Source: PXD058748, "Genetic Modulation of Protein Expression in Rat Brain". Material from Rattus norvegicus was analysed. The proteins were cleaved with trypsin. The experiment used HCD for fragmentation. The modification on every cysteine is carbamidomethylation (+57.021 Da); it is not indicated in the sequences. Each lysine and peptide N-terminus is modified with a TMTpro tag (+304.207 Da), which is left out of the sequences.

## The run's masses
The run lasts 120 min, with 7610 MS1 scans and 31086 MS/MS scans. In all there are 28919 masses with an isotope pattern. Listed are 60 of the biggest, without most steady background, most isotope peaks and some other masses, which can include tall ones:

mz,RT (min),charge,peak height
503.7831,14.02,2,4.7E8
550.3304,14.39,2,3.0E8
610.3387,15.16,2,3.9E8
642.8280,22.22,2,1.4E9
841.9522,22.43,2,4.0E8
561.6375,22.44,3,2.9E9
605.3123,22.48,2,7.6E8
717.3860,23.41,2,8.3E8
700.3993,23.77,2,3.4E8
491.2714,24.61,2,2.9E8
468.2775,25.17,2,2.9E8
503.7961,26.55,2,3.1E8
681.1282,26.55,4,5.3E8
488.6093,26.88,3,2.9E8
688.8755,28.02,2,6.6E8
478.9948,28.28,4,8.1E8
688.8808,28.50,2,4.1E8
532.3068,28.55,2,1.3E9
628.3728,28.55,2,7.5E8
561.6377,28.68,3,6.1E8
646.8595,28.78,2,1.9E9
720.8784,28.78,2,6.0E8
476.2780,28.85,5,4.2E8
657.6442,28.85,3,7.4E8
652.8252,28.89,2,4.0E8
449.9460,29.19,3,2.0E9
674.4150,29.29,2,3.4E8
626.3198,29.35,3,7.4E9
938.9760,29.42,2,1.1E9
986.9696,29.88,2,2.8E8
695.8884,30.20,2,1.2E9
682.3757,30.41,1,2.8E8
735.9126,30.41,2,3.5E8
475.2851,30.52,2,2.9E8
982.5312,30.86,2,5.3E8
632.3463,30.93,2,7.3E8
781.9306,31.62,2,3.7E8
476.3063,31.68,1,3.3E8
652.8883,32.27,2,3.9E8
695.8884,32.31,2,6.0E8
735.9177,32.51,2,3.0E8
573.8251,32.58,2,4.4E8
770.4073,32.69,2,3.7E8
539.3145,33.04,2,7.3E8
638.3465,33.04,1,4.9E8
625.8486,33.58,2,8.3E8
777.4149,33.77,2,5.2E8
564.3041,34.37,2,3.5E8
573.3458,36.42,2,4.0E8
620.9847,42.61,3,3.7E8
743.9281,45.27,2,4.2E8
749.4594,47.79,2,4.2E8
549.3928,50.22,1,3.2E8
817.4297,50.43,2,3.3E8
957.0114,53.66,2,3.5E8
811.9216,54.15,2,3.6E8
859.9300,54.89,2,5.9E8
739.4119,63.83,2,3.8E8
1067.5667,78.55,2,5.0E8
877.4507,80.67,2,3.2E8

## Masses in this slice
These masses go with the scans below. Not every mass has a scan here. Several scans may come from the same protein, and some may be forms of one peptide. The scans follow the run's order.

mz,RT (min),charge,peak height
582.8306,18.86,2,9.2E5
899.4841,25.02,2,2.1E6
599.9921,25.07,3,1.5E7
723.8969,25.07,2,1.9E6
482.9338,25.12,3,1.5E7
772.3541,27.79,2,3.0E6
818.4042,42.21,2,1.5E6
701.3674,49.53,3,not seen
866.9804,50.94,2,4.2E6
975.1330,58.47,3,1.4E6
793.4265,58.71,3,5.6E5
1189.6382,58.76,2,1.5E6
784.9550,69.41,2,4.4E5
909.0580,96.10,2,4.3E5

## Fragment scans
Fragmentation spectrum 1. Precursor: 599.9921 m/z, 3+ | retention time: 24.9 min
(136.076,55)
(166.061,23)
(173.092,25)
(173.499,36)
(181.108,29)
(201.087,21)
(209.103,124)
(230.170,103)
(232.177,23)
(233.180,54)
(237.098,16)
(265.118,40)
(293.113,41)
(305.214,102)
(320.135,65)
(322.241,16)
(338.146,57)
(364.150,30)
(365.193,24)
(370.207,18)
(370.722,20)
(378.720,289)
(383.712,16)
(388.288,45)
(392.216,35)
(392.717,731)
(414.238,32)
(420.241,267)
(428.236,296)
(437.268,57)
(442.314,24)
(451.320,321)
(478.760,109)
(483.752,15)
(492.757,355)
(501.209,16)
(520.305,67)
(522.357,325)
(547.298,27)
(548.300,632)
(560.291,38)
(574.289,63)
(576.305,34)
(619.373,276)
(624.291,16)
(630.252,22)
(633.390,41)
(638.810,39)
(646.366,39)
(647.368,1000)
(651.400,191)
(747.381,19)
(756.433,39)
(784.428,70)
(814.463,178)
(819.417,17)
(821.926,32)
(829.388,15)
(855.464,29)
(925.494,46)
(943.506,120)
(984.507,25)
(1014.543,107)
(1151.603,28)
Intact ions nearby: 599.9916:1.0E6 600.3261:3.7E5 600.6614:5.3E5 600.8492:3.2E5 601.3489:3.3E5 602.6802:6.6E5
Fragment annotation: 451.320 y1, 522.357 y2, 651.400 y3, 814.463 y4, 943.506 y5, 1014.543 y6, 1151.603 y7, 576.305 y7^2, 420.241 b1, 548.300 b2, 647.368 b3, 784.428 b4, 392.717 b4^2, 855.464 b5, 428.236 b5^2, 984.507 b6, 492.757 b6^2, 574.289 b7^2, 638.810 b8^2, 633.390 y3-H2O, 925.494 y5-H2O, 383.712 b4-H2O^2, 483.752 b6-H2O^2, 520.305 a2, 619.373 a3, 756.433 a4, 173.092 internal AE-CO, 181.108 internal HA-CO, 201.087 internal AE, 209.103 internal HA, 265.118 internal EY-CO, 293.113 internal EY, 320.135 internal HAE-H2O, 338.146 internal HAE, 364.150 internal AEY, 365.193 internal QVH, 501.209 internal HAEY, 136.076 imm Y, 305.214 whole tag
Rank 1: DQVHAEYEAK
Confidence: confident
Source protein: Sorting nexin-30 (Snx30, A0A0G2JUF2)

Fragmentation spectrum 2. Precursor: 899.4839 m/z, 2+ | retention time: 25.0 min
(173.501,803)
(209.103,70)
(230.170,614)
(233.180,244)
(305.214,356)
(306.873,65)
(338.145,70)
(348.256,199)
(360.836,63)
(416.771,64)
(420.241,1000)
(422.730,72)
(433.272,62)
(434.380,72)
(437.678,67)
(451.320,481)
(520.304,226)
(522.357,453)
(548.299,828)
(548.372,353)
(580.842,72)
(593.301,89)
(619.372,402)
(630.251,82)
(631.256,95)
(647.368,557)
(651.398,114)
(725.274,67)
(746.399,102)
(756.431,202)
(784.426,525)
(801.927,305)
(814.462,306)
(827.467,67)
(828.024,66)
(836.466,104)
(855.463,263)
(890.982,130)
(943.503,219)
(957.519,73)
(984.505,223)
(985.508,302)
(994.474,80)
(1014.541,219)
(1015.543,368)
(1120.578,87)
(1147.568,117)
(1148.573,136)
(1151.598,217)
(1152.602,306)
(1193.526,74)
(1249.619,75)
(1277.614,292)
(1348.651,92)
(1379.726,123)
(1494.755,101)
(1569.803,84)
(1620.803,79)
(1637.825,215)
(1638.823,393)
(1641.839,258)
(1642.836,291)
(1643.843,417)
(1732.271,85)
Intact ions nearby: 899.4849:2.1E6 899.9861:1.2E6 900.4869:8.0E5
The same neutral mass as scan 1, at another charge and at about the same time. Recurring here: that scan's b6, y1, y2, y3, y4, y5, y6 and y7.
Fragment annotation: 451.320 y1, 522.357 y2, 651.398 y3, 814.462 y4, 943.503 y5, 1014.541 y6, 1151.598 y7, 420.241 b1, 548.299 b2, 647.368 b3, 784.426 b4, 855.463 b5, 984.505 b6, 1147.568 b7, 520.304 a2, 619.372 a3, 756.431 a4, 827.467 a5, 209.103 internal HA, 338.145 internal HAE, 305.214 whole tag, 1148.573 b7 M+1, 1152.602 y7 M+1
Rank 1: DQVHAEYEAK
Confidence: confident
Source protein: Sorting nexin-30 (Snx30, A0A0G2JUF2)

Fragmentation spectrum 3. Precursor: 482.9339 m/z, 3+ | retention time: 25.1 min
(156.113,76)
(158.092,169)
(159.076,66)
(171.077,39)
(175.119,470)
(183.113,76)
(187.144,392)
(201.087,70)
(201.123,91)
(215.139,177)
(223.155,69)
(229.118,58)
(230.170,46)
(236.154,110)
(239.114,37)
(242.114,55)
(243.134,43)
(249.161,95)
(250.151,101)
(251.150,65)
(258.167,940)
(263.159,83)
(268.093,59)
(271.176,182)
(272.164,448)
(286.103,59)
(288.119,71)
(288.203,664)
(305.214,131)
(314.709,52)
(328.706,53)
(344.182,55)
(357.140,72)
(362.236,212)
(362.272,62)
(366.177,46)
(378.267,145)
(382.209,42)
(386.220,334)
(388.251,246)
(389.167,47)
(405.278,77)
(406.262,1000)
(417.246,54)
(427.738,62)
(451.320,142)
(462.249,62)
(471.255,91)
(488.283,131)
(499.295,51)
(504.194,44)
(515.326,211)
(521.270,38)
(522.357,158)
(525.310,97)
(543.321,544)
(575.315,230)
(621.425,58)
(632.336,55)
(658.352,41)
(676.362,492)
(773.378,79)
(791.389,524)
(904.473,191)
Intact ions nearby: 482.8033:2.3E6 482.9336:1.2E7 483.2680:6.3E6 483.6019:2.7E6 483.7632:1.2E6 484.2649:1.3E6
Fragment annotation: 175.119 y1, 288.203 y2, 417.246 y3, 488.283 y4, 575.315 y5, 676.362 y6, 791.389 y7, 904.473 y8, 521.270 y9^2, 406.262 b1, 543.321 b2, 272.164 b2^2, 328.706 b3^2, 386.220 b4^2, 158.092 y1-NH3, 271.176 y2-NH3, 471.255 y4-NH3, 658.352 y6-H2O, 773.378 y7-H2O, 525.310 b2-H2O, 263.159 b2-H2O^2, 427.738 b5-H2O^2, 378.267 a1, 515.326 a2, 159.076 internal SA, 201.087 internal AE, 201.123 internal LD-CO, 215.139 internal EL-CO, 223.155 internal HL-CO, 229.118 internal LD, 243.134 internal EL, 251.150 internal HL, 288.119 internal SAE, 366.177 internal HLD, 389.167 internal TSAE, 305.214 whole tag
Rank 1: THLDTSAELR
Confidence: confident
Source protein: PTPRF interacting protein alpha 2 (Ppfia2, A0A8I6AM56)

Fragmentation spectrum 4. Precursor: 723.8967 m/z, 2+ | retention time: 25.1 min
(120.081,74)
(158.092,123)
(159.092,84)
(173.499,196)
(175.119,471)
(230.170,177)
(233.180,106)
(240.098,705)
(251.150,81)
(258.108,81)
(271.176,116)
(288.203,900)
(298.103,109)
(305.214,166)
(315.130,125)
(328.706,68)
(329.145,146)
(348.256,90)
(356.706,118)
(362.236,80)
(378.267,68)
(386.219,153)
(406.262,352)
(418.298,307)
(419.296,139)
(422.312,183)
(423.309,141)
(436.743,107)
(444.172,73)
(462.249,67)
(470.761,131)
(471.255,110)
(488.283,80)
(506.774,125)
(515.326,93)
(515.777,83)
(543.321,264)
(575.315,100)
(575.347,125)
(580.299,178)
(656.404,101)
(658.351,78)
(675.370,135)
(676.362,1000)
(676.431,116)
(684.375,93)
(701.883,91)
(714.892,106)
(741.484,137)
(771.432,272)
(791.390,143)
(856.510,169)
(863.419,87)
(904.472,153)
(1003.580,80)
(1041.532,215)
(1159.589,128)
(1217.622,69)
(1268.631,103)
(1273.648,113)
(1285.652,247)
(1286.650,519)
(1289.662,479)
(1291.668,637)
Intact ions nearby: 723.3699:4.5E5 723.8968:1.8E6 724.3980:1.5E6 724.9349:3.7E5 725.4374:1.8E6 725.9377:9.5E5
Same neutral mass as scan 3, at another charge and at about the same time. The peaks in common include that scan's b2, y1, y2, y4, y5, y6, y7 and y8.
Fragment annotation: 175.119 y1, 288.203 y2, 488.283 y4, 575.315 y5, 676.362 y6, 791.390 y7, 904.472 y8, 1041.532 y9, 406.262 b1, 543.321 b2, 656.404 b3, 771.432 b4, 436.743 b5^2, 515.777 b7^2, 1159.589 b8, 580.299 b8^2, 158.092 y1-NH3, 271.176 y2-NH3, 471.255 y4-NH3, 658.351 y6-H2O, 506.774 b7-H2O^2, 378.267 a1, 515.326 a2, 714.892 prec-H2O^2, 251.150 internal HL, 305.214 whole tag
Rank 1: THLDTSAELR
Confidence: confident
Source protein: PTPRF interacting protein alpha 2 (Ppfia2, A0A8I6AM56)

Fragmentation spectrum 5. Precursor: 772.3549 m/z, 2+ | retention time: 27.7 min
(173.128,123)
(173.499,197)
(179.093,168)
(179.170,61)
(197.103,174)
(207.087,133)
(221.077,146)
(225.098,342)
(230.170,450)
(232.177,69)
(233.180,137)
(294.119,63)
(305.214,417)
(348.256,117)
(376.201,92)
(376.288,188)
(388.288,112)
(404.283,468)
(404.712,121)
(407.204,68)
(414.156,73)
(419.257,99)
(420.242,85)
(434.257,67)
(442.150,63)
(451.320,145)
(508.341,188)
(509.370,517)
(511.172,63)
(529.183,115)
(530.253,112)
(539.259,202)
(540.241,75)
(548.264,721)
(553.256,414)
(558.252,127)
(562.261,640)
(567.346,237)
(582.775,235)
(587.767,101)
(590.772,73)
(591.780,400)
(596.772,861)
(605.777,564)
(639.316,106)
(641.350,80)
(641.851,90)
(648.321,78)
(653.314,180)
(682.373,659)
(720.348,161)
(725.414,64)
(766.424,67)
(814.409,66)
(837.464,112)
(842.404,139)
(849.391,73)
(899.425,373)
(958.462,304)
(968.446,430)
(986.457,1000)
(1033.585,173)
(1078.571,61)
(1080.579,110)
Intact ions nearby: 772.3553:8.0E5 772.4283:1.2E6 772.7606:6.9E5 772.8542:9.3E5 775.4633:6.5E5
Fragment annotation: 221.077 y2, 558.252 y5, 404.283 b1, 567.346 b2, 682.373 b3, 842.404 b4, 899.425 b5, 986.457 b6, 562.261 b7^2, 605.777 b8^2, 540.241 y5-H2O, 968.446 b6-H2O, 553.256 b7-H2O^2, 596.772 b8-H2O^2, 653.314 b9-H2O^2, 376.288 a1, 814.409 a4, 958.462 a6, 197.103 internal SH-CO, 207.087 internal SH-H2O, 225.098 internal SH, 442.150 internal CGSH, 305.214 whole tag
Rank 1: VYDCGSHSLSD
Confidence: confident
Source protein: SLIT and NTRK-like family, member 1 (Slitrk1, D3Z8D8)

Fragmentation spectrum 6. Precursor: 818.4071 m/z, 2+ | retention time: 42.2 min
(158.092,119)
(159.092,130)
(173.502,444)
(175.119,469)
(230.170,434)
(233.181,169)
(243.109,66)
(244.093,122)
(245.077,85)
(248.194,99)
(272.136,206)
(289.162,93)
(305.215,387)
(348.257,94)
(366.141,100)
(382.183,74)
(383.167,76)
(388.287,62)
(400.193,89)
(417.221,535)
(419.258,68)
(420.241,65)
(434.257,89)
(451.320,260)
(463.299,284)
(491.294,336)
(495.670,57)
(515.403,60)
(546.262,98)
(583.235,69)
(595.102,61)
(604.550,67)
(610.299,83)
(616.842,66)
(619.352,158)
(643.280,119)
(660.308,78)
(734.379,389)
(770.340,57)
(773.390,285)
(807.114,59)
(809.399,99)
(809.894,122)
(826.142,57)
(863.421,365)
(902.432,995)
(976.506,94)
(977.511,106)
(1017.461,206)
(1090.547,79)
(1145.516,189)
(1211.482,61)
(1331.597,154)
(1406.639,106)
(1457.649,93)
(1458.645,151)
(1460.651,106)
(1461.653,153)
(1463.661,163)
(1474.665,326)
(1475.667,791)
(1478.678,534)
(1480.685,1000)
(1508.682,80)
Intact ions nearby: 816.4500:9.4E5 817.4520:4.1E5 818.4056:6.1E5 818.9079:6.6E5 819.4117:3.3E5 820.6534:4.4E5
Fragment annotation: 175.119 y1, 289.162 y2, 417.221 y3, 546.262 y4, 660.308 y5, 773.390 y6, 902.432 y7, 1017.461 y8, 1145.516 y9, 491.294 b1, 619.352 b2, 734.379 b3, 863.421 b4, 976.506 b5, 1090.547 b6, 158.092 y1-NH3, 272.136 y2-NH3, 400.193 y3-NH3, 643.280 y5-NH3, 463.299 a1, 809.399 prec-H2O^2, 809.894 prec-NH3^2, 243.109 internal QN, 244.093 internal QD, 245.077 internal DE, 159.092 imm W, 305.215 whole tag, 977.511 b5 M+1
Rank 1: WQDELNEQNR
Confidence: confident
Source protein: Cytosolic endo-beta-N-acetylglucosaminidase (Engase, A6HL61)

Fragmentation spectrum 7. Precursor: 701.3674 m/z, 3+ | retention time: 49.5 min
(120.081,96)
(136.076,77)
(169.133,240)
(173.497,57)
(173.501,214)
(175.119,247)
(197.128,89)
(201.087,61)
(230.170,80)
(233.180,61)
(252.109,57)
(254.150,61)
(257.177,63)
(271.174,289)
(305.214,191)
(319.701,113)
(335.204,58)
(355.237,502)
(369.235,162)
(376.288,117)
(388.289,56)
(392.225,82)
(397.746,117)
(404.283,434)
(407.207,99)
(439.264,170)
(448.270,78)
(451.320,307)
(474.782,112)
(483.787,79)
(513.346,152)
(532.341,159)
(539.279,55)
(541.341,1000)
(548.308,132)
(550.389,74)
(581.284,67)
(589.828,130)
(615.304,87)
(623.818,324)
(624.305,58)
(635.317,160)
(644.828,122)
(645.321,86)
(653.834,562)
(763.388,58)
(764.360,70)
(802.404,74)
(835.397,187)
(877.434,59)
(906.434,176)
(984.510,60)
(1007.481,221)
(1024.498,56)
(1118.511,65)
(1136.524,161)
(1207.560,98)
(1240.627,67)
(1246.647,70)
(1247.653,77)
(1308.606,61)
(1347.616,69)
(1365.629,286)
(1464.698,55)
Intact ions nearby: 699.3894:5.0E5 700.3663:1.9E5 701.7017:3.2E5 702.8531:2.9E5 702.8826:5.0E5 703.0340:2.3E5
Fragment annotation: 175.119 y1, 407.207 y3, 635.317 y5, 764.360 y6, 835.397 y7, 906.434 y8, 1007.481 y9, 1136.524 y10, 1207.560 y11, 1308.606 y12, 1365.629 y13, 1464.698 y14, 404.283 b1, 541.341 b2, 271.174 b2^2, 319.701 b3^2, 369.235 b4^2, 397.746 b5^2, 448.270 b6^2, 483.787 b7^2, 548.308 b8^2, 1118.511 y10-H2O, 1347.616 y13-H2O, 439.264 b6-H2O^2, 474.782 b7-H2O^2, 589.828 b9-H2O^2, 376.288 a1, 513.346 a2, 169.133 internal PV-CO, 197.128 internal PV, 201.087 internal AE, 254.150 internal PVG, 305.214 whole tag
Rank 1: VHPVGTAETAAEVEMTR
Confidence: confident
Source protein: Glutamate-rich 5 (Erich5, F1M6T7)

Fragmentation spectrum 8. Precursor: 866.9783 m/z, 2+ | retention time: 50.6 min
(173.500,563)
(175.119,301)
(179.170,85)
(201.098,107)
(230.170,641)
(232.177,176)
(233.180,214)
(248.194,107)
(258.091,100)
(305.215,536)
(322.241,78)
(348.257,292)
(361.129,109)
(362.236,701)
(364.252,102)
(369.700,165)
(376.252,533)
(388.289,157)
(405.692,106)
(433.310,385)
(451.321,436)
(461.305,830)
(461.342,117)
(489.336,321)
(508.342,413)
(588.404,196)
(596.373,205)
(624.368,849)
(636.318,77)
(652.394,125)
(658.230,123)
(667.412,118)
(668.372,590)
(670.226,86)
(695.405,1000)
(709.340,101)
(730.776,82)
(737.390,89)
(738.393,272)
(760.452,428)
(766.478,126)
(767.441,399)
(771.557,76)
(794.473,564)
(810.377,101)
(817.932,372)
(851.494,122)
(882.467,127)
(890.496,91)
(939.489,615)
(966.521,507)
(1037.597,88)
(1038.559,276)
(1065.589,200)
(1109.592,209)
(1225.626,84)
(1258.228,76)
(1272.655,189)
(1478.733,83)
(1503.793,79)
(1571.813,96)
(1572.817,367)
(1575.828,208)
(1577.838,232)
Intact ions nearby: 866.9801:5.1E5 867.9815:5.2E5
Fragment annotation: 451.321 y1, 508.342 y2, 668.372 y3, 767.441 y4, 882.467 y5, 939.489 y6, 1038.559 y7, 1109.592 y8, 1272.655 y9, 362.236 b1, 461.305 b2, 624.368 b3, 695.405 b4, 794.473 b5, 851.494 b6, 966.521 b7, 1065.589 b8, 1225.626 b9, 433.310 a2, 596.373 a3, 667.412 a4, 766.478 a5, 1037.597 a8, 305.215 whole tag
Rank 1: GVYAVGDVCGK
Confidence: confident
Source protein: Glutathione reductase (Gsr, A0A8I6A0A3)

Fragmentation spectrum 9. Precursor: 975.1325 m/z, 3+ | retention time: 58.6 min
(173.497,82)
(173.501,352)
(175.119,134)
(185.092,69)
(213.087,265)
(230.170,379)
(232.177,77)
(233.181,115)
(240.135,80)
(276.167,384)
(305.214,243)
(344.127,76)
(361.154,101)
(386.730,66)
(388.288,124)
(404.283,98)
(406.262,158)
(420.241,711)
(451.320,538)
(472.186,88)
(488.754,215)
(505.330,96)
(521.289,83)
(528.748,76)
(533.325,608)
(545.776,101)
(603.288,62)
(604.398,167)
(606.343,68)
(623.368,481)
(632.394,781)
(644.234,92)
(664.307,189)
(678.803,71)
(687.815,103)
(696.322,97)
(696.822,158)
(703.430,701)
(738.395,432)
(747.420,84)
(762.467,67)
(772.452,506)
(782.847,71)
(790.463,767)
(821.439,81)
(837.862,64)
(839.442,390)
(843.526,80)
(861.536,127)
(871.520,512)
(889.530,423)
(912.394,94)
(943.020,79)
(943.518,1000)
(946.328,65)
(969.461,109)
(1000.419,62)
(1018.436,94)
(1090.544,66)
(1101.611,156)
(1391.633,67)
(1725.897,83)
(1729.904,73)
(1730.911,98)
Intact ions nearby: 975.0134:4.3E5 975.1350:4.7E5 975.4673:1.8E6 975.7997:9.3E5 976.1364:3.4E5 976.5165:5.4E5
Fragment annotation: 451.320 y1, 623.368 y3, 738.395 y4, 839.442 y5, 488.754 y6^2, 1090.544 y7, 545.776 y7^2, 603.288 y8^2, 1391.633 y10, 696.322 y10^2, 420.241 b1, 533.325 b2, 632.394 b3, 703.430 b4, 790.463 b5, 889.530 b6, 1101.611 b8, 606.343 y3-NH3, 821.439 y5-H2O, 837.862 y13-NH3^2, 772.452 b5-H2O, 871.520 b6-H2O, 505.330 a2, 604.398 a3, 762.467 a5, 861.536 a6, 969.461 prec-NH3^3, 185.092 internal PD-CO, 213.087 internal PD, 344.127 internal PDM, 472.186 internal PDMQ, 644.234 internal PDMQGD, 305.214 whole tag, 696.822 y10^2 M+1
Rank 1: DLVASVPDMQGDGEDNHTDGDK
Confidence: confident
Source protein: Dr1-associated corepressor (Drap1, A0JPP1)

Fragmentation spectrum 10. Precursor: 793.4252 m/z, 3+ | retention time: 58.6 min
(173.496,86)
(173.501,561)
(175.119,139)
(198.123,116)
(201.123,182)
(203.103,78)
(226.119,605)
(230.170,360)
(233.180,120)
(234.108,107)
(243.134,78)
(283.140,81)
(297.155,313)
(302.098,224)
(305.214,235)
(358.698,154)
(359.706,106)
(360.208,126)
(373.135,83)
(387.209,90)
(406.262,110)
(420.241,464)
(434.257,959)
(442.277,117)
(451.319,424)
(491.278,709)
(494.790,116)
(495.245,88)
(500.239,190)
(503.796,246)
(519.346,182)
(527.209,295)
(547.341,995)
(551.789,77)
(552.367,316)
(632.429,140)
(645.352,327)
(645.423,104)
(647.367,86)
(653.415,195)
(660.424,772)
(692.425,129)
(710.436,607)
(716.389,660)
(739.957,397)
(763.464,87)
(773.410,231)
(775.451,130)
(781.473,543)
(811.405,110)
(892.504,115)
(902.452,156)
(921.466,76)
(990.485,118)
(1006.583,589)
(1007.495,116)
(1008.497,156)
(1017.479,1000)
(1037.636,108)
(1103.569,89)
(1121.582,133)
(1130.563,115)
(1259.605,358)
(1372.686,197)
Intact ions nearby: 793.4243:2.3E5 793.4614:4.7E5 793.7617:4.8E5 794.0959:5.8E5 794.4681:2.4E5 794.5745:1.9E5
Fragment annotation: 451.319 y1, 552.367 y2, 653.415 y3, 710.436 y4, 781.473 y5, 1006.583 y7, 503.796 y7^2, 420.241 b1, 491.278 b2, 645.352 b4, 716.389 b5, 773.410 b6, 902.452 b7, 1017.479 b8, 1130.563 b9, 1259.605 b10, 1372.686 b11, 692.425 y4-H2O, 763.464 y5-H2O, 892.504 y6-NH3, 494.790 y7-H2O^2, 198.123 internal PQ-CO, 203.103 internal TT, 226.119 internal PQ, 243.134 internal IE, 283.140 internal PGAG, 297.155 internal PQA, 302.098 internal GED, 373.135 internal AGED, 527.209 internal PGAGED, 305.214 whole tag
Rank 1: DAPGAGEDIELPQAGTTK
Confidence: confident
Source protein: Glutamate-rich 5 (Erich5, F1M6T7)

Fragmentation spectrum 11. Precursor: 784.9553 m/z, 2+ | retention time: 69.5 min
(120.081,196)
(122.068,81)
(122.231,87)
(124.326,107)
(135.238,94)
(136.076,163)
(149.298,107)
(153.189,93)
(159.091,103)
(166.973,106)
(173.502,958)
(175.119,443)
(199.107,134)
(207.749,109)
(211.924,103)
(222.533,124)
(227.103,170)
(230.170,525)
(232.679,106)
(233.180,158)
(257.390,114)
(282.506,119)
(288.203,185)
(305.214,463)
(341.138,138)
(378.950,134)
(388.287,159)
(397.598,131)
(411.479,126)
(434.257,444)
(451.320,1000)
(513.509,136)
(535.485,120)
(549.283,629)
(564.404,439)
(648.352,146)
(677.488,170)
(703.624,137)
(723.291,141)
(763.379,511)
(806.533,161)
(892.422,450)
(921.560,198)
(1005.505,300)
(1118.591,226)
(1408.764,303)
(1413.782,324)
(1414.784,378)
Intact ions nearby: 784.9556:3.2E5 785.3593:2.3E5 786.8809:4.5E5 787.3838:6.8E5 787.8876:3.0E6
Fragment annotation: 451.320 y1, 564.404 y2, 677.488 y3, 806.533 y4, 921.560 y5, 434.257 b1, 549.283 b2, 648.352 b3, 763.379 b4, 892.422 b5, 1005.505 b6, 1118.591 b7, 305.214 whole tag
Rank 1: EDVDELLK
Confidence: confident
Source protein: Aprataxin and PNK-like factor (Aplf, A6IB10)

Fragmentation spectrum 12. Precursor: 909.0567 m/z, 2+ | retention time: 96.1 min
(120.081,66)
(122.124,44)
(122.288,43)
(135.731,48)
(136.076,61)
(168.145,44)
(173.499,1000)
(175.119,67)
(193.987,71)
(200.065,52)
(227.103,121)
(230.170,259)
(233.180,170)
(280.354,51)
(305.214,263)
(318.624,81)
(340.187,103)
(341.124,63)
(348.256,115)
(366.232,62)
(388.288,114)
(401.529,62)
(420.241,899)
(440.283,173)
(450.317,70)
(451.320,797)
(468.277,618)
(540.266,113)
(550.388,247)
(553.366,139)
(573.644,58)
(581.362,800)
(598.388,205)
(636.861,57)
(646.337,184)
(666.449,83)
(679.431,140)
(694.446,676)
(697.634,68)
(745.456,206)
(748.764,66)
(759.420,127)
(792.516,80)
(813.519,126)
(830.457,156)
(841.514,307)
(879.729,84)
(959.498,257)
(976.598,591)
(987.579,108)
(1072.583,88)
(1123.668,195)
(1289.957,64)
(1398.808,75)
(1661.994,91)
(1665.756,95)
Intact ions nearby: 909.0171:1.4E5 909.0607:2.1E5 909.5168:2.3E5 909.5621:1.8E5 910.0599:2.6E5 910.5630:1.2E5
Fragment annotation: 451.320 y1, 550.388 y2, 679.431 y3, 792.516 y4, 976.598 y6, 1123.668 y7, 468.277 b1, 581.362 b2, 694.446 b3, 841.514 b4, 553.366 a2, 666.449 a3, 813.519 a4, 120.081 imm F, 136.076 imm Y, 305.214 whole tag
Rank 1: YLLFPSLEVK
Confidence: confident
Source protein: Protein SERAC1 (Serac1, A0ABK0L0E4)
Likely also present: DPEIAELFFK [z=2] - 598.388 y2, 646.337 b3, 745.456 y3, 759.420 b4, 830.457 b5, 959.498 b6, 987.579 y5, 1072.583 b7

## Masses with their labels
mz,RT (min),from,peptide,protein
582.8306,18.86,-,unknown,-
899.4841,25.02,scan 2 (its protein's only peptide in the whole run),DQVHAEYEAK,Snx30 (rests on one peptide)
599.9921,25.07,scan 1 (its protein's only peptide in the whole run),DQVHAEYEAK,Snx30 (rests on one peptide)
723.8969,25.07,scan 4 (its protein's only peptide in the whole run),THLDTSAELR,Ppfia2 (rests on one peptide)
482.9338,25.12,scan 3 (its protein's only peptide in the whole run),THLDTSAELR,Ppfia2 (rests on one peptide)
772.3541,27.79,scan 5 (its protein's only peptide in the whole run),VYDCGSHSLSD,Slitrk1 (rests on one peptide)
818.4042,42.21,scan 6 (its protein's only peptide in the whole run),WQDELNEQNR,Engase (rests on one peptide)
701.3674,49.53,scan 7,VHPVGTAETAAEVEMTR,Erich5
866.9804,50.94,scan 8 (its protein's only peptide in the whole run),GVYAVGDVCGK,Gsr (rests on one peptide)
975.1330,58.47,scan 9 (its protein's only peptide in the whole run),DLVASVPDMQGDGEDNHTDGDK,Drap1 (rests on one peptide)
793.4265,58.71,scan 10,DAPGAGEDIELPQAGTTK,Erich5
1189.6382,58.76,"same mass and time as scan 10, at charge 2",DAPGAGEDIELPQAGTTK,Erich5
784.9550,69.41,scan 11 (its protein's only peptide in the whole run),EDVDELLK,Aplf (rests on one peptide)
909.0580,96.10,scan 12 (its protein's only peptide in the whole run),YLLFPSLEVK,Serac1 (rests on one peptide)

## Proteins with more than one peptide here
- Scans 7 and 10: 2 peptides of Glutamate-rich 5 (Erich5, F1M6T7). These scans cover residues 173-190 and 309-325 of its 380 residues.